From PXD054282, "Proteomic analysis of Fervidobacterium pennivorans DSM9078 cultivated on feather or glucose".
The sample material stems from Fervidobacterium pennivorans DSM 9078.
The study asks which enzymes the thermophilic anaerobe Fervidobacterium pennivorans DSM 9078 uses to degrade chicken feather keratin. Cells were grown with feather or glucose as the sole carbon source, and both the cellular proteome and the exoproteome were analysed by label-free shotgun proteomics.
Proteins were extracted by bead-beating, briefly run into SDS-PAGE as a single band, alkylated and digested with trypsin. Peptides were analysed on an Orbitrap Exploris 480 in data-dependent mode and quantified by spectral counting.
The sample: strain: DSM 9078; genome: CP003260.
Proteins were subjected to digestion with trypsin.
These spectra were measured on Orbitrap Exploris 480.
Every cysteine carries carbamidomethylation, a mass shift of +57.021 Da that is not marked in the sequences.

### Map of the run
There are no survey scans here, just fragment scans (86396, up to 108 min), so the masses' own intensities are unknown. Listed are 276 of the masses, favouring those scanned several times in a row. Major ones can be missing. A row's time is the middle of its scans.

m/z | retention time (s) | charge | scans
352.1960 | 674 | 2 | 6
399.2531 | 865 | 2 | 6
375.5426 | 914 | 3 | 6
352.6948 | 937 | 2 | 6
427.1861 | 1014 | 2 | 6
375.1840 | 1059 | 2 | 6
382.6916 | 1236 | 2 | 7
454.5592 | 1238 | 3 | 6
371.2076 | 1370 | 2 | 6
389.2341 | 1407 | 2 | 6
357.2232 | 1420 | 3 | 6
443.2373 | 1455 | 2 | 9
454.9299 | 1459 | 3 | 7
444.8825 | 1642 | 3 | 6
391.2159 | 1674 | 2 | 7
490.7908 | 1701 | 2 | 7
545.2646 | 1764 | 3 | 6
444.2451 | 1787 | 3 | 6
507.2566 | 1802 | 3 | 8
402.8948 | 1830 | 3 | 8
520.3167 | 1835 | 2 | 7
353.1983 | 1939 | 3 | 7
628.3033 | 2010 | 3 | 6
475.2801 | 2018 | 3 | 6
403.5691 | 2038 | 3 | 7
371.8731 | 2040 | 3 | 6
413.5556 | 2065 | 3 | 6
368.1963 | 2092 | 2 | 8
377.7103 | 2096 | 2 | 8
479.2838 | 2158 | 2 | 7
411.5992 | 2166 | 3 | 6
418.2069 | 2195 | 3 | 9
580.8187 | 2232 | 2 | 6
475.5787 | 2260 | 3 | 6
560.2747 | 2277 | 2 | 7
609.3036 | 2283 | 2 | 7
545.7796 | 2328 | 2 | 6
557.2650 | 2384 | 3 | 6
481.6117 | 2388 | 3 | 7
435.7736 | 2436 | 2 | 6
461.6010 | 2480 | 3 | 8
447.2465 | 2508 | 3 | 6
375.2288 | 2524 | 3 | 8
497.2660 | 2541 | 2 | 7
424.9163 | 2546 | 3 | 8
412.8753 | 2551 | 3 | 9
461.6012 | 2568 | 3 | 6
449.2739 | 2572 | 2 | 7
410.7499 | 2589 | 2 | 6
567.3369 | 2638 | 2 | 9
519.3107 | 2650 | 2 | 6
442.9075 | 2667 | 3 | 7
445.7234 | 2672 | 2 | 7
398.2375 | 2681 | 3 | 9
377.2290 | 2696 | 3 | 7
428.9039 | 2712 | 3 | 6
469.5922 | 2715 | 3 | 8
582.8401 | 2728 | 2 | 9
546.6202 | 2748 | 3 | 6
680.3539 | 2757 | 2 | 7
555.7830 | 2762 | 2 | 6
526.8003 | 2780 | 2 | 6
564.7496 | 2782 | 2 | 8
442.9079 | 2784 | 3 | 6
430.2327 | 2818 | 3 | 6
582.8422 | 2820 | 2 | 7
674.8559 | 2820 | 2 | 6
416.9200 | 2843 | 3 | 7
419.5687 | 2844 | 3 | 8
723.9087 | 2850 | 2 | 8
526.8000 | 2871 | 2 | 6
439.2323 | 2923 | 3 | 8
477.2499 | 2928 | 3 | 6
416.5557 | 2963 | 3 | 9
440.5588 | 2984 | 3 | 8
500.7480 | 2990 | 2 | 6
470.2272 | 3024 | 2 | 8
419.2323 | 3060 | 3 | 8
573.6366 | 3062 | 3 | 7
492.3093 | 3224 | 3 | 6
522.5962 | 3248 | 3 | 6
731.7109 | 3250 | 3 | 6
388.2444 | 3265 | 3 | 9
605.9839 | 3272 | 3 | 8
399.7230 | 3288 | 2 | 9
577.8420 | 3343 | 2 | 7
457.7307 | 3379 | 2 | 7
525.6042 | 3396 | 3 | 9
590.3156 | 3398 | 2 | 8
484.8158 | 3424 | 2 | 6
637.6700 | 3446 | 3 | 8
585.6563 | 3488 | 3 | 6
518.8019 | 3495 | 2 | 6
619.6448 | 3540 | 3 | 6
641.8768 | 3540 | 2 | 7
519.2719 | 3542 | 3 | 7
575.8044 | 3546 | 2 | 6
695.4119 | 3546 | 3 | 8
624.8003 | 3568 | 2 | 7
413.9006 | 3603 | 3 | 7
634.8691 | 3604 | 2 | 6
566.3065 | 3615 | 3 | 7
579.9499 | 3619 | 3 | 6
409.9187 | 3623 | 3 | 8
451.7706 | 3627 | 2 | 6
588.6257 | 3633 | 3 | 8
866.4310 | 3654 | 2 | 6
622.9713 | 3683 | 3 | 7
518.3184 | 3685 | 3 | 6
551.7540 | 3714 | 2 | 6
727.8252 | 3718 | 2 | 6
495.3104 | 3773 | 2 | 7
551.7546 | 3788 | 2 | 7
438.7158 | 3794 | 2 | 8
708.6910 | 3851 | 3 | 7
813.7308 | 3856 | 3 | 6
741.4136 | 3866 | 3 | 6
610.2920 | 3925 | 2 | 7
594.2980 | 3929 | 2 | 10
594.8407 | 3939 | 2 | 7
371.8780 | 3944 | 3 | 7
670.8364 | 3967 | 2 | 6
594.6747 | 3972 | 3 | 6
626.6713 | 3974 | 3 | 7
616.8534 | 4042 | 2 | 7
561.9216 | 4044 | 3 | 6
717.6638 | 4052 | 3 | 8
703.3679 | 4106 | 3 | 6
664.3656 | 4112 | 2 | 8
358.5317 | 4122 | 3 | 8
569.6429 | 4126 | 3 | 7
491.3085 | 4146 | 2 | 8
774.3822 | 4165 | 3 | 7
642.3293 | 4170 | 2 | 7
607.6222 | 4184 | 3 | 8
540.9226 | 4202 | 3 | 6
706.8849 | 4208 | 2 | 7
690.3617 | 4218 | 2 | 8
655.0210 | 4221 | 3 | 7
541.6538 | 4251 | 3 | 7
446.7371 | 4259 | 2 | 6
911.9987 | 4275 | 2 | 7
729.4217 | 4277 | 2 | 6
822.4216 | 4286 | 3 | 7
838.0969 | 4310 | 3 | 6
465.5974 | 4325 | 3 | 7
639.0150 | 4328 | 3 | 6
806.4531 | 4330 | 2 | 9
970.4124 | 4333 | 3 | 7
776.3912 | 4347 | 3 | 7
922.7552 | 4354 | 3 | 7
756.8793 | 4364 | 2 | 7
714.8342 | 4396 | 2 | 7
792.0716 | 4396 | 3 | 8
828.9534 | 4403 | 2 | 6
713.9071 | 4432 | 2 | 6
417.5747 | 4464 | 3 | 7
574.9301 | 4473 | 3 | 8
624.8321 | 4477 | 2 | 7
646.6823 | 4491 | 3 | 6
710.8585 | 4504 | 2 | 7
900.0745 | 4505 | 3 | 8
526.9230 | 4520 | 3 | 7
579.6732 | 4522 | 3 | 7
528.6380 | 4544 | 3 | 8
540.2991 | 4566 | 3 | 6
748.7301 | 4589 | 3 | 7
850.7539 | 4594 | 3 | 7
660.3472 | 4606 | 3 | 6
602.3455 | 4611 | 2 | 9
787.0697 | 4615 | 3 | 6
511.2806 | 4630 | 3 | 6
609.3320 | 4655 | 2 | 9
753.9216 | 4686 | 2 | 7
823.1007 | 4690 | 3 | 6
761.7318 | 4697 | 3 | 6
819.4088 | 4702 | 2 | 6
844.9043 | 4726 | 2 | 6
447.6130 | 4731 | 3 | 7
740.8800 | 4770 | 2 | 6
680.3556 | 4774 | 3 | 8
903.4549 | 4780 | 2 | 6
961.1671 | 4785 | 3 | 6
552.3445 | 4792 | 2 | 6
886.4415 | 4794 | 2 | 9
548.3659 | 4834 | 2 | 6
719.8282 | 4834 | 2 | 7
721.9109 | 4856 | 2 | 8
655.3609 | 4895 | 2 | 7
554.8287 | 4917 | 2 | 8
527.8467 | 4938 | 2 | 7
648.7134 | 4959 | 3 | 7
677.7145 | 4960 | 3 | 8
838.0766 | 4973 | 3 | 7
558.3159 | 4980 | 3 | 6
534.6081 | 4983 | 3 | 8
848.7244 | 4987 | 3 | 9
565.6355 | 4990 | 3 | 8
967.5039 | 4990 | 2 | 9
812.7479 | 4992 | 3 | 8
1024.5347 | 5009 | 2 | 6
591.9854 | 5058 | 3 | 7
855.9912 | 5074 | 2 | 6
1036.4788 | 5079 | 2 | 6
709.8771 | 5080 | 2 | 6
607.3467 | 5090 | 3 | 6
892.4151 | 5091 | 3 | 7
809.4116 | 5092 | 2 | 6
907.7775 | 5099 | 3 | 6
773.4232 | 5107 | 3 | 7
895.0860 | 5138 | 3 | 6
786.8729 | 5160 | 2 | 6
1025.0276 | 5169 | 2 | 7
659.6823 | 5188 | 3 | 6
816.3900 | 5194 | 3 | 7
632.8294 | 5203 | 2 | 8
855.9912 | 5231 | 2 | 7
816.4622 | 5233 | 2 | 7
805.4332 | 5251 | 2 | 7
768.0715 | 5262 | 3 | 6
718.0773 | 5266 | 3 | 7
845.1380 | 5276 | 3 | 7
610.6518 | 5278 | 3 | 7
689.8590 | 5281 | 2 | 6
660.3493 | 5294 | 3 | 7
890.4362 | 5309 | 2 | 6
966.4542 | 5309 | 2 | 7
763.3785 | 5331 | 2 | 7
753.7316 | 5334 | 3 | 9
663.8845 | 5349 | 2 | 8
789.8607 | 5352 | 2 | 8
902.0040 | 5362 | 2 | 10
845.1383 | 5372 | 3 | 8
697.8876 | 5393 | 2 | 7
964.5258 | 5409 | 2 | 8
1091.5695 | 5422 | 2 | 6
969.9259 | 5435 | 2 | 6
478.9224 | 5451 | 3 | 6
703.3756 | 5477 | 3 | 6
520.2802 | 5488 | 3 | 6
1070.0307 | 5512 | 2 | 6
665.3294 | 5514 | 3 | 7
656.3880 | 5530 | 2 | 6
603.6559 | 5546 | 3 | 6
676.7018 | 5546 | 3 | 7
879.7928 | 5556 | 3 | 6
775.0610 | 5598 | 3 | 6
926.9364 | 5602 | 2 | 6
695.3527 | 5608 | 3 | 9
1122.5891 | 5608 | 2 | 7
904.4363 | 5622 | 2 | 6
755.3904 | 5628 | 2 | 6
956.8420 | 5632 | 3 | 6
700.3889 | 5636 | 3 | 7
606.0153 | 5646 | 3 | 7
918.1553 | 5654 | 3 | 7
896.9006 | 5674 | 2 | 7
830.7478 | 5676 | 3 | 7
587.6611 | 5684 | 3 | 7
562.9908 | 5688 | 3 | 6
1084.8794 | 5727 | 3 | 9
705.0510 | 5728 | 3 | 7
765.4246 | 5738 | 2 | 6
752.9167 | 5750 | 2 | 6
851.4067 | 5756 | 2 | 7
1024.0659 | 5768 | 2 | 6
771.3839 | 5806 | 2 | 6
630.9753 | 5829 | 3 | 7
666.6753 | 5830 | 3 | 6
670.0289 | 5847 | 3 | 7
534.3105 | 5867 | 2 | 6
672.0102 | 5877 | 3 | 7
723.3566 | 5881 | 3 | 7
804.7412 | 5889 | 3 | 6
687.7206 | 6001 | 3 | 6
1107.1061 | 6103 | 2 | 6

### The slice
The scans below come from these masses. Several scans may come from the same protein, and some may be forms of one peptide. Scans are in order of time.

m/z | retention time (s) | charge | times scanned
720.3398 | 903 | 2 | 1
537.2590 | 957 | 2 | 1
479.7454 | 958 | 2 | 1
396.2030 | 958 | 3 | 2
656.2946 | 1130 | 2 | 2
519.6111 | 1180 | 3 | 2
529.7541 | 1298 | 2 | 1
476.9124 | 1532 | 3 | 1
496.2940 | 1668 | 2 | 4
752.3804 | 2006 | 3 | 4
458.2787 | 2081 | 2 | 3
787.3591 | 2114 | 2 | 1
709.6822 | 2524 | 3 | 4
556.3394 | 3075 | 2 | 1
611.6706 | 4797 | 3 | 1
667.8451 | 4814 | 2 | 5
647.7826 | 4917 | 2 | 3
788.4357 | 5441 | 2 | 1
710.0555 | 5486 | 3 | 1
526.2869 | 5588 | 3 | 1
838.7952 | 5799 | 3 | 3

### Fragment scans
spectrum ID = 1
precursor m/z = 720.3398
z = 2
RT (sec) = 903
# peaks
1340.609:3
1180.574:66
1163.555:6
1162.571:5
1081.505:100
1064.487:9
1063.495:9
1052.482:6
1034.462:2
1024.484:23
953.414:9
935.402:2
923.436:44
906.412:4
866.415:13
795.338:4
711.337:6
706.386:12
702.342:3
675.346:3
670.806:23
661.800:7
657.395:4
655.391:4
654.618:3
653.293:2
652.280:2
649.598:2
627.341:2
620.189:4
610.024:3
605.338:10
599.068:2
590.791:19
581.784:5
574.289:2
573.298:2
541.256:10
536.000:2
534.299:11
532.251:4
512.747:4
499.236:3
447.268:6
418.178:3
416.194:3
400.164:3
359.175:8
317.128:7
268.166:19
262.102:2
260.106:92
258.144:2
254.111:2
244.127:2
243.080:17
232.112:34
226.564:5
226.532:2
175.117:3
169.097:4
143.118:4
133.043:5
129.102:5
Assignment: VCVGTGCTASGSRK
Probability: 99%
Interpreted peaks:
| m/z | ion |
|---|---|
| 129.102 | y1-H2O |
| 133.043 | imm. C(cam) |
| 232.112 | a2 |
| 258.144 | int VGT |
| 260.106 | b2 |
| 317.128 | int CVG |
| 359.175 | b3 |
| 416.194 | b4 |
| 418.178 | int CVGT |
| 447.268 | y4 |
| 499.236 | b5-H2O |
| 512.747 | y10++ |
| 532.251 | y11-H2O++ |
| 534.299 | y5 |
| 541.256 | y11++ |
| 581.784 | y12-H2O++ |
| 590.791 | y12++ |
| 605.338 | y6 |
| 661.800 | y13-H2O++ |
| 670.806 | y13++ |
| 706.386 | y7 |
| 711.337 | precursor-H2O++ |
| 866.415 | y8 |
| 906.412 | y9-NH3 |
| 923.436 | y9 |
| 1024.484 | y10 |
| 1063.495 | y11-H2O |
| 1064.487 | y11-NH3 |
| 1081.505 | y11 |
| 1162.571 | y12-H2O |
| 1163.555 | y12-NH3 |
| 1180.574 | y12 |
| 1340.609 | y13 |

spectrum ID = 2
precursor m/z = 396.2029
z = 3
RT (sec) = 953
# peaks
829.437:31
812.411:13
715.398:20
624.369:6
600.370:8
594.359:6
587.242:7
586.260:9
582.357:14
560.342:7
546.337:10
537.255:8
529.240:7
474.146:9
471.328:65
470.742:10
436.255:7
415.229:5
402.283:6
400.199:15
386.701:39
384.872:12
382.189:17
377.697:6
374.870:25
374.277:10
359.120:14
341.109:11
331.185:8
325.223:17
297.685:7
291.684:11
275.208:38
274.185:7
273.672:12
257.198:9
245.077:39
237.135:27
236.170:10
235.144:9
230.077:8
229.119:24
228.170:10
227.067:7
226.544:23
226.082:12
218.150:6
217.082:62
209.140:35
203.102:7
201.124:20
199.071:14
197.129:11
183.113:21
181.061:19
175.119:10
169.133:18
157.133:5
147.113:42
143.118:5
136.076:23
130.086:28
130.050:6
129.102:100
Assignment: LDENDEPVKK
Probability: 99%
Interpreted peaks:
| m/z | ion |
|---|---|
| 129.102 | y1-H2O |
| 130.086 | y1-NH3 |
| 147.113 | y1 |
| 201.124 | a2 |
| 229.119 | b2 |
| 236.170 | y4++ |
| 257.198 | y2-H2O |
| 275.208 | y2 |
| 291.684 | y5-H2O++ |
| 325.223 | int PVK |
| 341.109 | int DEN-H2O |
| 359.120 | int DEN |
| 374.277 | y3 |
| 415.229 | y7++ |
| 470.742 | y8-H2O++ |
| 471.328 | y4 |
| 474.146 | int DEND |
| 537.255 | y9++ |
| 582.357 | y5-H2O |
| 600.370 | y5 |
| 715.398 | y6 |
| 812.411 | y7-NH3 |
| 829.437 | y7 |

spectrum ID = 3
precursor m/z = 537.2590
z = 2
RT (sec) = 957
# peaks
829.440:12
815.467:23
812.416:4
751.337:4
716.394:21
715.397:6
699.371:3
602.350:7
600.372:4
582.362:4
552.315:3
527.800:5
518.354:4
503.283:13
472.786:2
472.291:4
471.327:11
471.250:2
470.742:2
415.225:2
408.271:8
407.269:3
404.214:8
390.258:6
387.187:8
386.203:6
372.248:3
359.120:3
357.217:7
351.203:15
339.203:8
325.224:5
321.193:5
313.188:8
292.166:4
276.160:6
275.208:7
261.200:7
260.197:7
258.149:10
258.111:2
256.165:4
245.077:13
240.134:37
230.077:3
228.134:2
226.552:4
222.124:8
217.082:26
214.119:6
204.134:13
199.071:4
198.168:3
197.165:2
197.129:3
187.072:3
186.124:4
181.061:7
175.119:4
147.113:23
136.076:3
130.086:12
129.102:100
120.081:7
Against scan 2, the neutral mass is about 113.08 Da lighter. The peaks in common include that scan's y1, y2, y4, y5, y6, y7 and y7++.
Assignment: DENDEPVKK
Probability: 99%
Interpreted peaks:
| m/z | ion |
|---|---|
| 129.102 | y1-H2O |
| 130.086 | y1-NH3 |
| 147.113 | y1 |
| 217.082 | a2 |
| 245.077 | b2 |
| 275.208 | y2 |
| 325.224 | int PVK |
| 359.120 | b3 |
| 415.225 | y7++ |
| 470.742 | y8-H2O++ |
| 471.327 | y4 |
| 582.362 | y5-H2O |
| 600.372 | y5 |
| 715.397 | y6 |
| 812.416 | y7-NH3 |
| 829.440 | y7 |

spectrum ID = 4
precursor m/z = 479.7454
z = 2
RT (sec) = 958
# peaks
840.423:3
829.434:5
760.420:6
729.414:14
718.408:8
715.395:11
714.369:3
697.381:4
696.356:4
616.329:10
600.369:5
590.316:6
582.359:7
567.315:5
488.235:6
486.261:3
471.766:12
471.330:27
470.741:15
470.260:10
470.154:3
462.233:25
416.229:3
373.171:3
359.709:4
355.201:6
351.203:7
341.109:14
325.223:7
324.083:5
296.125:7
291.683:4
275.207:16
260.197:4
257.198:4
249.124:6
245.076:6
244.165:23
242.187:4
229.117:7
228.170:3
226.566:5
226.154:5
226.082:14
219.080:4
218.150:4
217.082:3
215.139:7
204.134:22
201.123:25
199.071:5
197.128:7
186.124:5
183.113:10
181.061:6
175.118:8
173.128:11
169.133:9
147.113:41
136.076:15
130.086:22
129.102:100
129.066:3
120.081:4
Against scan 3, this peptide measures about 115.03 Da lighter. Recurring here: that scan's y1, y2, y4, y5, y6 and y7.
Assignment: ENDEPVKK
Probability: 99%
Interpreted peaks:
| m/z | ion |
|---|---|
| 129.102 | y1-H2O |
| 130.086 | y1-NH3 |
| 147.113 | y1 |
| 226.082 | b2-H2O |
| 257.198 | y2-H2O |
| 275.207 | y2 |
| 291.683 | y5-H2O++ |
| 325.223 | int PVK |
| 341.109 | b3-H2O |
| 470.154 | b4-H2O |
| 470.741 | precursor-H2O++ |
| 471.330 | y4 |
| 582.359 | y5-H2O |
| 600.369 | y5 |
| 697.381 | y6-H2O |
| 715.395 | y6 |
| 829.434 | y7 |

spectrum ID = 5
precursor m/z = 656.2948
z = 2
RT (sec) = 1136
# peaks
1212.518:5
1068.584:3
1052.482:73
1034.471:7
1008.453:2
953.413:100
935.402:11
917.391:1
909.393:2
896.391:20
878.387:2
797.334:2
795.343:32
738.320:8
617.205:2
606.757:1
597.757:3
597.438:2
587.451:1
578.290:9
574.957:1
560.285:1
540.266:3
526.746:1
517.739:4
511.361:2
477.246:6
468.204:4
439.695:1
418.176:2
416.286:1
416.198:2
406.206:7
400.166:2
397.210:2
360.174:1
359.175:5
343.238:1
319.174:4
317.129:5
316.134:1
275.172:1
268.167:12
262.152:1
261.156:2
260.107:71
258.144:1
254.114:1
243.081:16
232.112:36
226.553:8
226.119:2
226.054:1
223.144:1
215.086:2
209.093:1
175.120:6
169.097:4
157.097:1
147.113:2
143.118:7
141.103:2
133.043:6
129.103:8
Relative to scan 1, this peptide measures about 128.09 Da lighter. The peaks in common include scan 1's b2, b3 and b4. Moved by the same mass: that scan's y4 to 319.174 (y3 here), y5 to 406.206 (y4 here), y6 to 477.246 (y5 here), y7 to 578.290 (y6 here), y8 to 738.320 (y7 here).
Assignment: VCVGTGCTASGSR
Probability: 99%
Interpreted peaks:
| m/z | ion |
|---|---|
| 129.103 | int VG-CO |
| 133.043 | imm. C(cam) |
| 157.097 | int VG |
| 175.120 | y1 |
| 232.112 | a2 |
| 258.144 | int VGT |
| 260.107 | b2 |
| 262.152 | y2 |
| 317.129 | int CVG |
| 319.174 | y3 |
| 359.175 | b3 |
| 406.206 | y4 |
| 416.198 | b4 |
| 418.176 | int CVGT |
| 439.695 | y9-H2O++ |
| 468.204 | y10-H2O++ |
| 477.246 | y5 |
| 517.739 | y11-H2O++ |
| 526.746 | y11++ |
| 560.285 | y6-H2O |
| 578.290 | y6 |
| 597.757 | y12-H2O++ |
| 606.757 | y12++ |
| 738.320 | y7 |
| 795.343 | y8 |
| 878.387 | y9-H2O |
| 896.391 | y9 |
| 935.402 | y10-H2O |
| 953.413 | y10 |
| 1034.471 | y11-H2O |
| 1052.482 | y11 |
| 1212.518 | y12 |

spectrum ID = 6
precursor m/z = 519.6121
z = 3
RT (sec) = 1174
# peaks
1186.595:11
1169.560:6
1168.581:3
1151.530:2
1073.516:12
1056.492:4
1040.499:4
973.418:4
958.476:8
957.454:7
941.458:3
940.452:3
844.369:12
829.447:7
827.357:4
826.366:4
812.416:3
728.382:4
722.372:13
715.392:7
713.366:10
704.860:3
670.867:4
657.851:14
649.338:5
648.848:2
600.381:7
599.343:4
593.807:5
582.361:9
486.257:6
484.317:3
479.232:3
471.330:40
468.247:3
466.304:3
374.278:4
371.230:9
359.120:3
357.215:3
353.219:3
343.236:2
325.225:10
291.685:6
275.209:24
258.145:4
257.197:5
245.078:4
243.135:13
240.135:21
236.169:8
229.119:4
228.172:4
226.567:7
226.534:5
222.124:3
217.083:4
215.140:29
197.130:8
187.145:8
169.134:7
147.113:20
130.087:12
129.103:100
Against scan 2, the neutral mass is about 370.23 Da heavier. The peaks in common include that scan's y1, y2, y3, y4, y4++, y5, y6 and y7. Shifted by that mass, divided by the ion's charge: scan 2's b2 to 599.343 (b5 here), y9++ to 722.372 (y12++ here).
Assignment: IEKLDENDEPVKK
Probability: 99%
Interpreted peaks:
| m/z | ion |
|---|---|
| 129.103 | y1-H2O |
| 130.087 | y1-NH3 |
| 147.113 | y1 |
| 169.134 | int PV-CO |
| 197.130 | int PV |
| 215.140 | a2 |
| 217.083 | int DE-CO |
| 228.172 | int VK |
| 229.119 | int LD |
| 236.169 | y4++ |
| 240.135 | int EK-H2O |
| 243.135 | b2 |
| 245.078 | int DE |
| 257.197 | y2-H2O |
| 258.145 | int EK |
| 275.209 | y2 |
| 291.685 | y5-H2O++ |
| 325.225 | int PVK |
| 343.236 | a3 |
| 353.219 | b3-H2O |
| 357.215 | int KLD |
| 359.120 | int DEN |
| 371.230 | b3 |
| 374.278 | y3 |
| 466.304 | b4-H2O |
| 471.330 | y4 |
| 479.232 | b8++ |
| 484.317 | b4 |
| 486.257 | int EKLD |
| 582.361 | y5-H2O |
| 593.807 | y10++ |
| 599.343 | b5 |
| 600.381 | y5 |
| 648.848 | y11-H2O++ |
| 649.338 | y11-NH3++ |
| 657.851 | y11++ |
| 713.366 | y12-H2O++ |
| 715.392 | y6 |
| 722.372 | y12++ |
| 728.382 | b6 |
| 812.416 | y7-NH3 |
| 829.447 | y7 |
| 941.458 | y8-NH3 |
| 957.454 | b8 |
| 958.476 | y8 |
| 1056.492 | y9-NH3 |
| 1073.516 | y9 |
| 1168.581 | y10-H2O |
| 1169.560 | y10-NH3 |
| 1186.595 | y10 |

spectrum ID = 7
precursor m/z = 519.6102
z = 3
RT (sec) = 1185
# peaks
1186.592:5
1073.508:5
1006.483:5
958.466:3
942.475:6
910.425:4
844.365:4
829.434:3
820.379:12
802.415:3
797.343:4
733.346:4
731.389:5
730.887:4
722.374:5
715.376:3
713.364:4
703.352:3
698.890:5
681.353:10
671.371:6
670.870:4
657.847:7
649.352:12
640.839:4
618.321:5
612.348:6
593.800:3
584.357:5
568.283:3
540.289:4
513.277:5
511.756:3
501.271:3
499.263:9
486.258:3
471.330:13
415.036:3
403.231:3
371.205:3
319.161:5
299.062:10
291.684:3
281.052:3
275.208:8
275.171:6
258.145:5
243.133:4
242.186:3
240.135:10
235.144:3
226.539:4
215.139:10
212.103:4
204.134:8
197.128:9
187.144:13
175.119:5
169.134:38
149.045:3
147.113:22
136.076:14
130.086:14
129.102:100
Same precursor as scan 6 and at about the same time. Recurring here: scan 6's y2, y4, y7, y9, y10, y10++, y11++ and y12++.
Assignment: IEKLDENDEPVKK
Probability: 99%
Interpreted peaks:
| m/z | ion |
|---|---|
| 129.102 | y1-H2O |
| 130.086 | y1-NH3 |
| 147.113 | y1 |
| 215.139 | a2 |
| 243.133 | b2 |
| 275.208 | y2 |
| 291.684 | y5-H2O++ |
| 471.330 | y4 |
| 486.258 | int EKLD |
| 593.800 | y10++ |
| 657.847 | y11++ |
| 713.364 | y12-H2O++ |
| 722.374 | y12++ |
| 829.434 | y7 |
| 1073.508 | y9 |
| 1186.592 | y10 |

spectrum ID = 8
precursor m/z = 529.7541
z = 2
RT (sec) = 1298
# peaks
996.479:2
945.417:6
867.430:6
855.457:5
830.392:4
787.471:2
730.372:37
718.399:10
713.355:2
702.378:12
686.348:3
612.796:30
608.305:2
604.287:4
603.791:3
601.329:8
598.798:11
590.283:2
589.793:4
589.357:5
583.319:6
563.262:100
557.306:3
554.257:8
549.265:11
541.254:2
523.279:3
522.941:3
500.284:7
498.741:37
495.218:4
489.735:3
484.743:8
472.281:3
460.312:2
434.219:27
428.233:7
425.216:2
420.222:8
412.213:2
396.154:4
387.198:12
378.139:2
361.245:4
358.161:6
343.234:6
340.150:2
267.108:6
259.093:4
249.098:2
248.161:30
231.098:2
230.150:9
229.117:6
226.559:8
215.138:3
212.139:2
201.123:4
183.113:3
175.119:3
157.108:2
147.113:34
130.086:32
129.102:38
Compared with scan 2, this peptide measures about 128.09 Da lighter. The peaks in common include scan 2's b2 and y1. Moved by the same mass: scan 2's y4 to 343.234 (y3 here), y5 to 472.281 (y4 here).
Assignment: LDENDEPVK
Probability: 99%
Interpreted peaks:
| m/z | ion |
|---|---|
| 129.102 | y1-H2O |
| 130.086 | y1-NH3 |
| 147.113 | y1 |
| 201.123 | a2 |
| 229.117 | b2 |
| 340.150 | b3-H2O |
| 343.234 | y3 |
| 358.161 | b3 |
| 472.281 | y4 |
| 830.392 | y7 |
| 945.417 | y8 |
Probably co-isolated: RTEITEHEEVITK, charge 3, m/z 528.95; its peaks: y2 248.161, y3 361.245, b3 387.198, y4 460.312, b4 500.284, y5 589.357, b5 601.329, y6 718.399, b6 730.372, y7 855.457, b7 867.430, b8 996.479

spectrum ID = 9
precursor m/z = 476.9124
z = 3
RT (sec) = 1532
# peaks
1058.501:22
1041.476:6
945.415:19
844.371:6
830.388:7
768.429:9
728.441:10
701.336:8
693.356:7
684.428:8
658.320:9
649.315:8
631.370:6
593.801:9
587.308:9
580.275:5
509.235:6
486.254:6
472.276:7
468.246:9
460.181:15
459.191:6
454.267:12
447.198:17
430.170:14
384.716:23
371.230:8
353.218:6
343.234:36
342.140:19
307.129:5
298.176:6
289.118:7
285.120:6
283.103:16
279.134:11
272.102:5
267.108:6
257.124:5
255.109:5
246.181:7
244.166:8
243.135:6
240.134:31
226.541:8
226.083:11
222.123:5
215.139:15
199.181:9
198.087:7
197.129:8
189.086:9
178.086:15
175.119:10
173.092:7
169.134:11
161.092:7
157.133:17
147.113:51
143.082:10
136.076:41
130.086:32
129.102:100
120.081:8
Compared with scan 7, the neutral mass is about 128.09 Da lighter. Shared peaks include scan 7's b2 and y1. Moved by the same mass, divided by the ion's charge: scan 7's y4 to 343.234 (y3 here), y9 to 945.415 (y8 here), y10 to 1058.501 (y9 here), y11++ to 593.801 (y10++ here), y12++ to 658.320 (y11++ here).
Assignment: IEKLDENDEPVK
Probability: 99%
Interpreted peaks:
| m/z | ion |
|---|---|
| 129.102 | y1-H2O |
| 130.086 | y1-NH3 |
| 147.113 | y1 |
| 215.139 | a2 |
| 243.135 | b2 |
| 246.181 | y2 |
| 343.234 | y3 |
| 353.218 | b3-H2O |
| 371.230 | b3 |
| 454.267 | y4-H2O |
| 472.276 | y4 |
| 486.254 | int EKLD |
| 587.308 | y5 |
| 593.801 | y10++ |
| 649.315 | y11-H2O++ |
| 658.320 | y11++ |
| 830.388 | y7 |
| 945.415 | y8 |
| 1041.476 | y9-NH3 |
| 1058.501 | y9 |
Probably co-isolated: AIHEELIK, charge 2, m/z 476.78; its peaks: b5 580.275, y5 631.370, b6 693.356, y6 768.429

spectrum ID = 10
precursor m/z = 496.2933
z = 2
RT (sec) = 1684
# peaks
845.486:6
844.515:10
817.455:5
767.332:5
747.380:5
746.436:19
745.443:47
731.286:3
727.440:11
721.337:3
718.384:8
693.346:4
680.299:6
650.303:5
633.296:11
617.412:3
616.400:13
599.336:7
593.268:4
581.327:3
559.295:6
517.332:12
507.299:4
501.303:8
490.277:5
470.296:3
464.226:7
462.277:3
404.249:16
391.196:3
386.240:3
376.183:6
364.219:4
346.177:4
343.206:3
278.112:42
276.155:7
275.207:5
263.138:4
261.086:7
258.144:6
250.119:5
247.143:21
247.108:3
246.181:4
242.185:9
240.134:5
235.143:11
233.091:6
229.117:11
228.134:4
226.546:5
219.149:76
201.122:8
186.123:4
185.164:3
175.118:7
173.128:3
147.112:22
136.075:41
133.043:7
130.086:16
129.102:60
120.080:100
Assignment: FVEVIKEK
Probability: 99%
Interpreted peaks:
| m/z | ion |
|---|---|
| 120.080 | imm. F |
| 129.102 | y1-H2O |
| 130.086 | y1-NH3 |
| 147.112 | y1 |
| 201.122 | int VE-CO |
| 219.149 | a2 |
| 229.117 | int VE |
| 242.185 | int IK |
| 247.143 | b2 |
| 258.144 | y2-H2O |
| 276.155 | y2 |
| 364.219 | y6-H2O++ |
| 376.183 | b3 |
| 386.240 | y3-H2O |
| 404.249 | y3 |
| 470.296 | int EVIK |
| 517.332 | y4 |
| 616.400 | y5 |
| 727.440 | y6-H2O |
| 745.443 | y6 |
| 844.515 | y7 |

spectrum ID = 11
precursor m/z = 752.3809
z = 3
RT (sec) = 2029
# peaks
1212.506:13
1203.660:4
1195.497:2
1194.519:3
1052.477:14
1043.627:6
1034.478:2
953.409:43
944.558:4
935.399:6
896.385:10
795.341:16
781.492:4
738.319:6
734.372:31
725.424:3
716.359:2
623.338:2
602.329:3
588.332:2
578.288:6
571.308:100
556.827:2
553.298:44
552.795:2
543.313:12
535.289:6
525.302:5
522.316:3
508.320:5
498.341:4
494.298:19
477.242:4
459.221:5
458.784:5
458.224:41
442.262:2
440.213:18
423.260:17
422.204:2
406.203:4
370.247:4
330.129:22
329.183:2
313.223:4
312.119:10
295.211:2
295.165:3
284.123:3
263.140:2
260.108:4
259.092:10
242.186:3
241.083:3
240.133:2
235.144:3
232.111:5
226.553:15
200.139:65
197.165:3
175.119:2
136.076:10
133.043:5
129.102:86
Against scan 5, the neutral mass is about 943.55 Da heavier. Recurring here: scan 5's y5, y6, y7, y8, y9, y10, y11 and y12. Moved by the same mass: scan 5's b2 to 1203.660 (b10 here).
Assignment: KLQKPSVYVCVGTGCTASGSR
Probability: 99%
Interpreted peaks:
| m/z | ion |
|---|---|
| 133.043 | imm. C(cam) |
| 136.076 | imm. Y |
| 175.119 | y1 |
| 242.186 | b2 |
| 370.247 | b3 |
| 406.203 | y4 |
| 477.242 | y5 |
| 498.341 | b4 |
| 522.316 | b9++ |
| 578.288 | y6 |
| 602.329 | b10++ |
| 738.319 | y7 |
| 781.492 | b7 |
| 795.341 | y8 |
| 896.385 | y9 |
| 935.399 | y10-H2O |
| 944.558 | b8 |
| 953.409 | y10 |
| 1034.478 | y11-H2O |
| 1043.627 | b9 |
| 1052.477 | y11 |
| 1195.497 | y12-NH3 |
| 1203.660 | b10 |
| 1212.506 | y12 |

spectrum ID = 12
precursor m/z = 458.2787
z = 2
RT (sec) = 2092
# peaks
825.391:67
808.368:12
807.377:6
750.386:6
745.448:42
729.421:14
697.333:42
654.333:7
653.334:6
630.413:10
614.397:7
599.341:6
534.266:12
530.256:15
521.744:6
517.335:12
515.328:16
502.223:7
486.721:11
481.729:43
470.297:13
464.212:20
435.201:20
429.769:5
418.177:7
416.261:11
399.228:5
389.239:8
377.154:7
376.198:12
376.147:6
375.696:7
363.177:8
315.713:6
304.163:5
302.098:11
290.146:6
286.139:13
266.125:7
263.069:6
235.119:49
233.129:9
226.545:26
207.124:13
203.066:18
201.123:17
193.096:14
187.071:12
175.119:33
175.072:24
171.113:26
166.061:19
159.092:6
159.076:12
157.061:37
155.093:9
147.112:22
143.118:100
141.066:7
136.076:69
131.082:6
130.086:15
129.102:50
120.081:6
Assignment: GLDIKIEK
Probability: 99%
Interpreted peaks:
| m/z | ion |
|---|---|
| 129.102 | y1-H2O |
| 130.086 | y1-NH3 |
| 143.118 | a2 |
| 147.112 | y1 |
| 171.113 | b2 |
| 286.139 | b3 |
| 315.713 | y5++ |
| 389.239 | y3 |
| 399.228 | b4 |
| 429.769 | y7++ |
| 470.297 | int LDIK |
| 517.335 | y4 |
| 630.413 | y5 |
| 745.448 | y6 |

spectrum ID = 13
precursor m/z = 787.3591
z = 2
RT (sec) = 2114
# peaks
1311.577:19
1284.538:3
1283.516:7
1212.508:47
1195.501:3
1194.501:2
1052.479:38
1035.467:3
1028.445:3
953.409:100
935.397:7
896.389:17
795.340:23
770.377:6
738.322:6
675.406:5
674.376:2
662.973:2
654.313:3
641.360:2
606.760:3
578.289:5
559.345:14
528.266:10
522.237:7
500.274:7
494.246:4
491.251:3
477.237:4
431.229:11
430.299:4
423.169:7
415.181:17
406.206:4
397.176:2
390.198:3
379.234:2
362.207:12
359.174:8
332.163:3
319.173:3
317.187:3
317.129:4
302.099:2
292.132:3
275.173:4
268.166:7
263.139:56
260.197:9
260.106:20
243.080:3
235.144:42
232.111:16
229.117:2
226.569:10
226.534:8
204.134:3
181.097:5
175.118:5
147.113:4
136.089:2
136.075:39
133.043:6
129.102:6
Against scan 5, the neutral mass is about 262.13 Da heavier. Recurring here: that scan's y6, y7, y8, y9, y10, y11, y12 and y12++. Shifted by that mass: that scan's b2 to 522.237 (b4 here).
Assignment: VYVCVGTGCTASGSR
Probability: 99%
Interpreted peaks:
| m/z | ion |
|---|---|
| 133.043 | imm. C(cam) |
| 136.075 | imm. Y |
| 175.118 | y1 |
| 232.111 | int VC-CO |
| 235.144 | a2 |
| 260.106 | int VC |
| 263.139 | b2 |
| 317.129 | int CVG |
| 319.173 | y3 |
| 359.174 | int VCV |
| 362.207 | b3 |
| 406.206 | y4 |
| 423.169 | int YVC |
| 477.237 | y5 |
| 494.246 | a4 |
| 522.237 | b4 |
| 578.289 | y6 |
| 606.760 | y12++ |
| 738.322 | y7 |
| 795.340 | y8 |
| 896.389 | y9 |
| 935.397 | y10-H2O |
| 953.409 | y10 |
| 1052.479 | y11 |
| 1194.501 | y12-H2O |
| 1195.501 | y12-H2O isotope |
| 1212.508 | y12 |
| 1311.577 | y13 |

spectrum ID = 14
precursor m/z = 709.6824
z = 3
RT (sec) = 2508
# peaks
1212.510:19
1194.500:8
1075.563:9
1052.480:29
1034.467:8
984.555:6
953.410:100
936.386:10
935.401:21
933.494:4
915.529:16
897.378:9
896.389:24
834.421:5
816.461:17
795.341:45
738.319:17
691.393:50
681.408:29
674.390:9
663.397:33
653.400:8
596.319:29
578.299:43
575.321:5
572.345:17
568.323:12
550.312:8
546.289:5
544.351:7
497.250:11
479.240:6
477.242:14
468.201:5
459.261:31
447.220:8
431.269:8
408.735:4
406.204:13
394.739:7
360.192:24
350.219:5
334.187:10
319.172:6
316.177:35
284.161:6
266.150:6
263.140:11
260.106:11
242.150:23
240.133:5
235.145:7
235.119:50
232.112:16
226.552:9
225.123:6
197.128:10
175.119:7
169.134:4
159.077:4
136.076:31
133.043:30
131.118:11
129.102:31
Against scan 11, the neutral mass is about 128.10 Da lighter. Recurring here: scan 11's y4, y5, y7, y8, y9, y10, y11 and y12. Shifted by that mass: scan 11's b3 to 242.150 (b2 here), b7 to 653.400 (b6 here), b8 to 816.461 (b7 here), b9 to 915.529 (b8 here), b10 to 1075.563 (b9 here).
Assignment: LQKPSVYVCVGTGCTASGSR
Probability: 99%
Interpreted peaks:
| m/z | ion |
|---|---|
| 133.043 | imm. C(cam) |
| 136.076 | imm. Y |
| 159.077 | int GT |
| 175.119 | y1 |
| 225.123 | b2-NH3 |
| 232.112 | int VC-CO |
| 235.145 | int VY-CO |
| 242.150 | b2 |
| 260.106 | int VC |
| 263.140 | int VY |
| 266.150 | int PSV-H2O |
| 284.161 | int PSV |
| 319.172 | y3 |
| 406.204 | y4 |
| 408.735 | b7++ |
| 468.201 | y10-H2O++ |
| 477.242 | y5 |
| 546.289 | int PSVYV |
| 653.400 | b6 |
| 738.319 | y7 |
| 795.341 | y8 |
| 816.461 | b7 |
| 896.389 | y9 |
| 915.529 | b8 |
| 935.401 | y10-H2O |
| 936.386 | y10-NH3 |
| 953.410 | y10 |
| 1034.467 | y11-H2O |
| 1052.480 | y11 |
| 1075.563 | b9 |
| 1194.500 | y12-H2O |
| 1212.510 | y12 |

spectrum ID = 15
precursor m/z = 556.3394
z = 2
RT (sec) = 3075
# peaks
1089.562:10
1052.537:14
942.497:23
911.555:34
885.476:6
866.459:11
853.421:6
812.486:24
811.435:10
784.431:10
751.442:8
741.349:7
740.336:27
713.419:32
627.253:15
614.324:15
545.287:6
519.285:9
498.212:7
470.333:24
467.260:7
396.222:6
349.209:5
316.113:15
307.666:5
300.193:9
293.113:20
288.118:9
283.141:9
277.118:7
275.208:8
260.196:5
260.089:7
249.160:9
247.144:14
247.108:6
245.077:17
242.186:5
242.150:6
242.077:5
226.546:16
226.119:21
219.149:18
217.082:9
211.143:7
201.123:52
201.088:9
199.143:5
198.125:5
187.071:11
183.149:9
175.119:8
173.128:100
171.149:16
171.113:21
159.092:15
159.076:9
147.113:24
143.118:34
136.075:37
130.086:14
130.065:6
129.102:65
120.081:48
Assignment: TVVVNEPILK
Probability: 99%
Interpreted peaks:
| m/z | ion |
|---|---|
| 129.102 | y1-H2O |
| 130.086 | y1-NH3 |
| 147.113 | y1 |
| 173.128 | a2 |
| 201.123 | b2 |
| 242.186 | y2-H2O |
| 260.196 | y2 |
| 300.193 | b3 |
| 470.333 | y4 |
| 713.419 | y6 |
| 812.486 | y7 |
| 911.555 | y8 |

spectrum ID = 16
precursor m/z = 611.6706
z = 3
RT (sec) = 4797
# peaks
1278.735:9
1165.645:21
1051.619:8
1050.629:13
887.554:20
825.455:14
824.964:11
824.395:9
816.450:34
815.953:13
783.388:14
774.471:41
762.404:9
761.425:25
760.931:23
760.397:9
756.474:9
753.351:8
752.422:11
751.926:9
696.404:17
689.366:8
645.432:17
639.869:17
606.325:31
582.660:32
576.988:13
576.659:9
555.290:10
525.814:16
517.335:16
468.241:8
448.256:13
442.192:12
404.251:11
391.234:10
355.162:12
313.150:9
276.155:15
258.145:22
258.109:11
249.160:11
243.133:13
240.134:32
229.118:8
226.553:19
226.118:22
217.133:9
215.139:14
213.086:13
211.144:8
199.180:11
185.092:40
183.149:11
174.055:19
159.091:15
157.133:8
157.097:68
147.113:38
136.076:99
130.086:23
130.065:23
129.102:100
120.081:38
Assignment: SPQELLDYIEKLKEK
Probability: 99%
Interpreted peaks:
| m/z | ion |
|---|---|
| 129.102 | y1-H2O |
| 130.086 | y1-NH3 |
| 136.076 | imm. Y |
| 147.113 | y1 |
| 157.097 | a2 |
| 185.092 | b2 |
| 215.139 | int EL-CO |
| 226.118 | int PQ |
| 229.118 | int LD |
| 243.133 | int EL |
| 258.109 | int QE |
| 258.145 | y2-H2O |
| 276.155 | y2 |
| 313.150 | b3 |
| 355.162 | int PQE |
| 404.251 | y3 |
| 442.192 | b4 |
| 468.241 | int PQEL |
| 517.335 | y4 |
| 525.814 | y8++ |
| 582.660 | y14+++ |
| 639.869 | y10++ |
| 645.432 | y5 |
| 696.404 | y11++ |
| 751.926 | y12-H2O++ |
| 752.422 | y12-NH3++ |
| 760.931 | y12++ |
| 774.471 | y6 |
| 783.388 | b7 |
| 815.953 | y13-H2O++ |
| 816.450 | y13-NH3++ |
| 824.964 | y13++ |
| 887.554 | y7 |
| 1165.645 | y9 |
| 1278.735 | y10 |

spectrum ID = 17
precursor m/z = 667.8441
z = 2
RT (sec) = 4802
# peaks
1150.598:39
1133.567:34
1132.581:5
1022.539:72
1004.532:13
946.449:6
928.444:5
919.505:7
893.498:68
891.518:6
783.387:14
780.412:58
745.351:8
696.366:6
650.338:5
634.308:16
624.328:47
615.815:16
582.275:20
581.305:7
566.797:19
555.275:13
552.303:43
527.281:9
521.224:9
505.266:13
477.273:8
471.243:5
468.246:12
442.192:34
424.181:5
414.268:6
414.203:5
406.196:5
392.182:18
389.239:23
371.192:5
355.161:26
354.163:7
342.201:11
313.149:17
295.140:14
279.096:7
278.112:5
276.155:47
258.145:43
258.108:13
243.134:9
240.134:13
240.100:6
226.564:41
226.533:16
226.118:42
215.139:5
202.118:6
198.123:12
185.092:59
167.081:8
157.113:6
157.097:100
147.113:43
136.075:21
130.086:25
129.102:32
Relative to scan 16, the neutral mass is about 498.32 Da lighter. The peaks in common include scan 16's b2, b3, b4, b7, y1 and y2. Moved by the same mass: that scan's y7 to 389.239 (y3 here), y10 to 780.412 (y6 here).
Assignment: SPQELLDYIEK
Probability: 99%
Interpreted peaks:
| m/z | ion |
|---|---|
| 129.102 | y1-H2O |
| 130.086 | y1-NH3 |
| 136.075 | imm. Y |
| 147.113 | y1 |
| 157.097 | a2 |
| 167.081 | b2-H2O |
| 185.092 | b2 |
| 198.123 | int PQ-CO |
| 215.139 | int EL-CO |
| 226.118 | int PQ |
| 243.134 | int EL |
| 258.108 | int QE |
| 258.145 | y2-H2O |
| 276.155 | y2 |
| 279.096 | int DY |
| 295.140 | b3-H2O |
| 313.149 | b3 |
| 342.201 | int LLD |
| 355.161 | int PQE |
| 371.192 | int QEL |
| 389.239 | y3 |
| 392.182 | int LDY |
| 406.196 | int YIE |
| 424.181 | b4-H2O |
| 442.192 | b4 |
| 468.246 | int PQEL |
| 471.243 | int ELLD |
| 505.266 | int LLDY |
| 521.224 | int DYIE |
| 527.281 | a5 |
| 552.303 | y4 |
| 555.275 | b5 |
| 566.797 | y9-H2O++ |
| 615.815 | y10-NH3++ |
| 624.328 | y10++ |
| 780.412 | y6 |
| 783.387 | b7 |
| 893.498 | y7 |
| 928.444 | b8-H2O |
| 946.449 | b8 |
| 1004.532 | y8-H2O |
| 1022.539 | y8 |
| 1132.581 | y9-H2O |
| 1133.567 | y9-NH3 |
| 1150.598 | y9 |

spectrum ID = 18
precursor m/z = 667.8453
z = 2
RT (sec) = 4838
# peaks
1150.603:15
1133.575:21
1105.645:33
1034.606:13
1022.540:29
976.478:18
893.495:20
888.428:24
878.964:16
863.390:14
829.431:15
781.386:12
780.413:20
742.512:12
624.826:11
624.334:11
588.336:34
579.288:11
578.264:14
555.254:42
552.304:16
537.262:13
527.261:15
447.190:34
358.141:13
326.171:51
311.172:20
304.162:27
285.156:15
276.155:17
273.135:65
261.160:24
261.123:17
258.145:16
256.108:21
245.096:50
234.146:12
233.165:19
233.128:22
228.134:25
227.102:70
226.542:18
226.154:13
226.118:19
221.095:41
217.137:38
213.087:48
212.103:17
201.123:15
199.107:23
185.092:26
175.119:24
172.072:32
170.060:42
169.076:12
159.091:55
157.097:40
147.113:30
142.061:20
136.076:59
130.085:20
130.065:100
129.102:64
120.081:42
Same precursor as scan 17. Recurring here: scan 17's y1, y2, y4, y6, y7, y8, y9 and y10++.
Assignment: SPQELLDYIEK
Probability: 99%
Interpreted peaks:
| m/z | ion |
|---|---|
| 129.102 | y1-H2O |
| 130.085 | y1-NH3 |
| 136.076 | imm. Y |
| 147.113 | y1 |
| 157.097 | a2 |
| 185.092 | b2 |
| 258.145 | y2-H2O |
| 276.155 | y2 |
| 285.156 | a3 |
| 537.262 | b5-H2O |
| 552.304 | y4 |
| 624.334 | y10++ |
| 780.413 | y6 |
| 893.495 | y7 |
| 1022.540 | y8 |
| 1133.575 | y9-NH3 |
| 1150.603 | y9 |

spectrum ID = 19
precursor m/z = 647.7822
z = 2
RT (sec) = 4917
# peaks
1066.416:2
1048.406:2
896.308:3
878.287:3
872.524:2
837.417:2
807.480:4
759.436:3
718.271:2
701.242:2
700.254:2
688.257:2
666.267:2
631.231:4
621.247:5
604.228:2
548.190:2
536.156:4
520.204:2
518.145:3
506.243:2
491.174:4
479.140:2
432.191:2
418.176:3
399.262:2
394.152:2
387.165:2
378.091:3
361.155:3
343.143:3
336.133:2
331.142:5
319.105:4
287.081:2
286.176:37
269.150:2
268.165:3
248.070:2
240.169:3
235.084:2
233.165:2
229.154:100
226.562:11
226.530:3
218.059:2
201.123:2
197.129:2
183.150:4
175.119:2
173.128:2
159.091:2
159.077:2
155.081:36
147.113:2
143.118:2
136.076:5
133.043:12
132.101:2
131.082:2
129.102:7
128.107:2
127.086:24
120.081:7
Assignment: TGCCGLCSLGPL
Probability: 99%
Interpreted peaks:
| m/z | ion |
|---|---|
| 127.086 | int GP-CO |
| 131.082 | a2 |
| 132.101 | y1 |
| 133.043 | imm. C(cam) |
| 155.081 | int GP |
| 159.077 | b2 |
| 173.128 | int SL-CO |
| 201.123 | int SL |
| 218.059 | int GC |
| 229.154 | y2 |
| 248.070 | int CS |
| 268.165 | y3-H2O |
| 286.176 | y3 |
| 319.105 | b3 |
| 331.142 | int CGL |
| 343.143 | int LCS-H2O |
| 361.155 | int LCS |
| 378.091 | int GCC |
| 399.262 | y4 |
| 418.176 | int GLCS |
| 479.140 | b4 |
| 491.174 | int CCGL |
| 518.145 | b5-H2O |
| 536.156 | b5 |
| 631.231 | b6-H2O |
| 878.287 | b8-H2O |
| 896.308 | b8 |
| 1048.406 | b10-H2O |
| 1066.416 | b10 |

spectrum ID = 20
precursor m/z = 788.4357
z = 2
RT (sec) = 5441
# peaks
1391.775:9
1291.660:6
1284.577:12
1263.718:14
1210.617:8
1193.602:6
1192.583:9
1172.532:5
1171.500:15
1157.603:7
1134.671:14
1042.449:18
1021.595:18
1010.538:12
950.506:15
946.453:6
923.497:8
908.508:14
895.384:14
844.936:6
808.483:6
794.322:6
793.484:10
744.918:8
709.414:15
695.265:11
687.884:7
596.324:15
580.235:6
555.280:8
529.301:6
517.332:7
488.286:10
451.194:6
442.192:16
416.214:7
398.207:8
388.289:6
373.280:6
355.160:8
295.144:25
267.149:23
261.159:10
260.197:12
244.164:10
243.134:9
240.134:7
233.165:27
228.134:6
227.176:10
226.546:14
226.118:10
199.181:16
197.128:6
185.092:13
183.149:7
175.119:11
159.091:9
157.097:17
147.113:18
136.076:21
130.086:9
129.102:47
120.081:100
Compared with scan 18, the neutral mass is about 241.18 Da heavier. Shared peaks include scan 18's b2 and y1. Shifted by that mass: scan 18's y2 to 517.332 (y4 here), y4 to 793.484 (y6 here), y6 to 1021.595 (y8 here), y7 to 1134.671 (y9 here), y8 to 1263.718 (y10 here).
Assignment: SPQELLDYIEKLK
Probability: 99%
Interpreted peaks:
| m/z | ion |
|---|---|
| 129.102 | y1-H2O |
| 130.086 | y1-NH3 |
| 136.076 | imm. Y |
| 147.113 | y1 |
| 157.097 | a2 |
| 185.092 | b2 |
| 260.197 | y2 |
| 295.144 | b3-H2O |
| 355.160 | int PQE |
| 388.289 | y3 |
| 442.192 | b4 |
| 517.332 | y4 |
| 555.280 | b5 |
| 687.884 | y11-NH3++ |
| 744.918 | y12++ |
| 793.484 | y6 |
| 908.508 | y7 |
| 946.453 | b8 |
| 1021.595 | y8 |
| 1134.671 | y9 |
| 1263.718 | y10 |
| 1391.775 | y11 |

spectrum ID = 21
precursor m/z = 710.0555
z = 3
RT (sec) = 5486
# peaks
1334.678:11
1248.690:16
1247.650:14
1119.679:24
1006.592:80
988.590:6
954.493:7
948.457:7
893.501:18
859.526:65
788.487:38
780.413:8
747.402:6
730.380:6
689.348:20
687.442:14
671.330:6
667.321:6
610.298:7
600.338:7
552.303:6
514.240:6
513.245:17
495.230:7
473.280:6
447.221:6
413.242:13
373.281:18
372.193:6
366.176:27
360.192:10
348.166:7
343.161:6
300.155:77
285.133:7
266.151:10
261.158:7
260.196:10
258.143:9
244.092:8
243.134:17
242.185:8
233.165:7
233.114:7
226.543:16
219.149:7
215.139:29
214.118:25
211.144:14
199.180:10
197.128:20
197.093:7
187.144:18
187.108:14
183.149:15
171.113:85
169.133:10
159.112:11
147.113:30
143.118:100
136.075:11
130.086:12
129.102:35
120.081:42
Compared with scan 18, the neutral mass is about 793.47 Da heavier. The peaks in common include scan 18's y1, y4, y6 and y7.
Assignment: VNEPILKSPQELLDYIEK
Probability: 90%
Interpreted peaks:
| m/z | ion |
|---|---|
| 129.102 | y1-H2O |
| 130.086 | y1-NH3 |
| 136.075 | imm. Y |
| 147.113 | y1 |
| 197.093 | b2-NH3 |
| 214.118 | b2 |
| 258.143 | y2-H2O |
| 343.161 | b3 |
| 552.303 | y4 |
| 780.413 | y6 |
| 893.501 | y7 |
| 1247.650 | y10 |
| 1334.678 | y11 |

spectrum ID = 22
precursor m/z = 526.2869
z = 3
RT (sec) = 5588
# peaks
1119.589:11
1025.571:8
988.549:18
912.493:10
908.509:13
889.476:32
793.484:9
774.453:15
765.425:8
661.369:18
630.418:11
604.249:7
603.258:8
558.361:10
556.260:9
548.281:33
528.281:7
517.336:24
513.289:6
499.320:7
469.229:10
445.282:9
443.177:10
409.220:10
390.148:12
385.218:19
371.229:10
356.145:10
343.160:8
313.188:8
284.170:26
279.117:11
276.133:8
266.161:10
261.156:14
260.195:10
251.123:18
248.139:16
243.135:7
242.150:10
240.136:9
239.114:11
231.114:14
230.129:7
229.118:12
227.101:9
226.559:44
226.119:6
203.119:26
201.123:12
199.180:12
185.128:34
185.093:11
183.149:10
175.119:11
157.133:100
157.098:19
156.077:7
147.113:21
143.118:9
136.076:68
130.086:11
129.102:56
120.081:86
Against scan 20, this peptide measures about 0.98 Da heavier. Recurring here: scan 20's b2, y1, y2, y4, y6 and y7. Shifted by that mass: scan 20's b4 to 443.177, b5 to 556.260.
Assignment: SPQ[Deamidated]ELLDYIEKLK
Probability: 95%
Interpreted peaks:
| m/z | ion |
|---|---|
| 129.102 | y1-H2O |
| 130.086 | y1-NH3 |
| 136.076 | imm. Y |
| 147.113 | y1 |
| 157.098 | a2 |
| 185.093 | b2 |
| 260.195 | y2 |
| 356.145 | int PQ[Deamidated]E |
| 371.229 | int IEK |
| 443.177 | b4 |
| 469.229 | int PQ[Deamidated]EL |
| 499.320 | y4-H2O |
| 517.336 | y4 |
| 556.260 | b5 |
| 630.418 | y5 |
| 793.484 | y6 |
| 908.509 | y7 |

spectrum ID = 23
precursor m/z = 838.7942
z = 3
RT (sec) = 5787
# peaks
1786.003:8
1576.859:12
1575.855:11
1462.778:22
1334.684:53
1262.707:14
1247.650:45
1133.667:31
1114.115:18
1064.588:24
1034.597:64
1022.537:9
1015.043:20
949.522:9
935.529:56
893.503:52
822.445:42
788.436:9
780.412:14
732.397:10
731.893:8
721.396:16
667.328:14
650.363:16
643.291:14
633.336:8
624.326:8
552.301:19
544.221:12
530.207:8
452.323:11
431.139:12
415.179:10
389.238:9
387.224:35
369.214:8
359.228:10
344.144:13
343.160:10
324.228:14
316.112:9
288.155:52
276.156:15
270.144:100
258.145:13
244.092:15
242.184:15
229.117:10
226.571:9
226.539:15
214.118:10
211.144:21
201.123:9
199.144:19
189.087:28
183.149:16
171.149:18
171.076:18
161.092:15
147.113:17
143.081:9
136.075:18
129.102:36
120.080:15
Relative to scan 21, the neutral mass is about 386.22 Da heavier. The peaks in common include that scan's y1, y4, y6, y7, y10 and y11.
Assignment: STVVVNEPILKSPQELLDYIEK
Probability: 99%
Interpreted peaks:
| m/z | ion |
|---|---|
| 129.102 | y1-H2O |
| 136.075 | imm. Y |
| 147.113 | y1 |
| 161.092 | a2 |
| 171.076 | b2-H2O |
| 171.149 | int VV-CO |
| 183.149 | int PI-CO |
| 189.087 | b2 |
| 199.144 | int VV |
| 201.123 | int TV |
| 211.144 | int PI |
| 214.118 | int VN |
| 242.184 | int LK |
| 244.092 | int NE |
| 258.145 | y2-H2O |
| 270.144 | b3-H2O |
| 276.156 | y2 |
| 288.155 | b3 |
| 324.228 | int PIL |
| 343.160 | int VNE |
| 359.228 | a4 |
| 369.214 | b4-H2O |
| 387.224 | b4 |
| 389.238 | y3 |
| 452.323 | int PILK |
| 552.301 | y4 |
| 624.326 | y10++ |
| 667.328 | y5 |
| 731.893 | y12++ |
| 732.397 | y12++ isotope |
| 780.412 | y6 |
| 788.436 | y13++ |
| 893.503 | y7 |
| 949.522 | y16-NH3++ |
| 1015.043 | y17++ |
| 1022.537 | y8 |
| 1034.597 | b10-H2O |
| 1064.588 | y18++ |
| 1114.115 | y19++ |
| 1247.650 | y10 |
| 1334.684 | y11 |
| 1462.778 | y12 |
| 1575.855 | y13 |
| 1576.859 | y13 isotope |
| 1786.003 | y15 |
Probably co-isolated: LDDAEVVITAFGTVAR, charge 2, m/z 838.95; its peaks: b2 229.117, b3 344.144, b4 415.179, b5 544.221, b6 643.291, y6 650.363, y7 721.396, y8 822.445, y9 935.529, y11 1133.667, y12 1262.707

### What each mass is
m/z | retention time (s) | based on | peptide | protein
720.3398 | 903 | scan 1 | VCVGTGCTASGSRK | NADH:ubiquinone oxidoreductase, NADH-binding (51 kD) subunit (H9UBT2)
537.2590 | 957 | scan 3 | DENDEPVKK | NADH:ubiquinone oxidoreductase, NADH-binding (51 kD) subunit (H9UBT2)
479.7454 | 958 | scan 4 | ENDEPVKK | NADH:ubiquinone oxidoreductase, NADH-binding (51 kD) subunit (H9UBT2)
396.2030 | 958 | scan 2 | LDENDEPVKK | NADH:ubiquinone oxidoreductase, NADH-binding (51 kD) subunit (H9UBT2)
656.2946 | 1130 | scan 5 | VCVGTGCTASGSR | NADH:ubiquinone oxidoreductase, NADH-binding (51 kD) subunit (H9UBT2)
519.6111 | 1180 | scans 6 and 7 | IEKLDENDEPVKK | NADH:ubiquinone oxidoreductase, NADH-binding (51 kD) subunit (H9UBT2)
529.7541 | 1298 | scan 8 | LDENDEPVK | NADH:ubiquinone oxidoreductase, NADH-binding (51 kD) subunit (H9UBT2)
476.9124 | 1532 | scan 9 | IEKLDENDEPVK | NADH:ubiquinone oxidoreductase, NADH-binding (51 kD) subunit (H9UBT2)
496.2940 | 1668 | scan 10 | FVEVIKEK | NADH:ubiquinone oxidoreductase, NADH-binding (51 kD) subunit (H9UBT2)
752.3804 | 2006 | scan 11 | KLQKPSVYVCVGTGCTASGSR | NADH:ubiquinone oxidoreductase, NADH-binding (51 kD) subunit (H9UBT2)
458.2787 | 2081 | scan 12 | GLDIKIEK | NADH:ubiquinone oxidoreductase, NADH-binding (51 kD) subunit (H9UBT2)
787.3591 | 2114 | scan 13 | VYVCVGTGCTASGSR | NADH:ubiquinone oxidoreductase, NADH-binding (51 kD) subunit (H9UBT2)
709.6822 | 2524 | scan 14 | LQKPSVYVCVGTGCTASGSR | NADH:ubiquinone oxidoreductase, NADH-binding (51 kD) subunit (H9UBT2)
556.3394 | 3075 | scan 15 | TVVVNEPILK | NADH:ubiquinone oxidoreductase, NADH-binding (51 kD) subunit (H9UBT2)
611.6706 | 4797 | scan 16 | SPQELLDYIEKLKEK | NADH:ubiquinone oxidoreductase, NADH-binding (51 kD) subunit (H9UBT2)
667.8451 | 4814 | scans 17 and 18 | SPQELLDYIEK | NADH:ubiquinone oxidoreductase, NADH-binding (51 kD) subunit (H9UBT2)
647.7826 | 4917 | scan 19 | TGCCGLCSLGPL | NADH:ubiquinone oxidoreductase, NADH-binding (51 kD) subunit (H9UBT2)
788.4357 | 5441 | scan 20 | SPQELLDYIEKLK | NADH:ubiquinone oxidoreductase, NADH-binding (51 kD) subunit (H9UBT2)
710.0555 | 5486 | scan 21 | VNEPILKSPQELLDYIEK | NADH:ubiquinone oxidoreductase, NADH-binding (51 kD) subunit (H9UBT2)
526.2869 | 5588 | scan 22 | SPQ[Deamidated]ELLDYIEKLK | NADH:ubiquinone oxidoreductase, NADH-binding (51 kD) subunit (H9UBT2)
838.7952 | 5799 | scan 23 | STVVVNEPILKSPQELLDYIEK | NADH:ubiquinone oxidoreductase, NADH-binding (51 kD) subunit (H9UBT2)

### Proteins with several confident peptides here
- Scans 1, 2, 3, 4, 5, 6, 7, 8, 9, 10, 11, 12, 13, 14, 15, 16, 17, 18, 19, 20, 21, 22 and 23: 20 peptides of NADH:ubiquinone oxidoreductase, NADH-binding (51 kD) subunit (Ferpe_0861, H9UBT2). These scans cover residues 2-27, 31-52 and 57-94 of its 634 residues.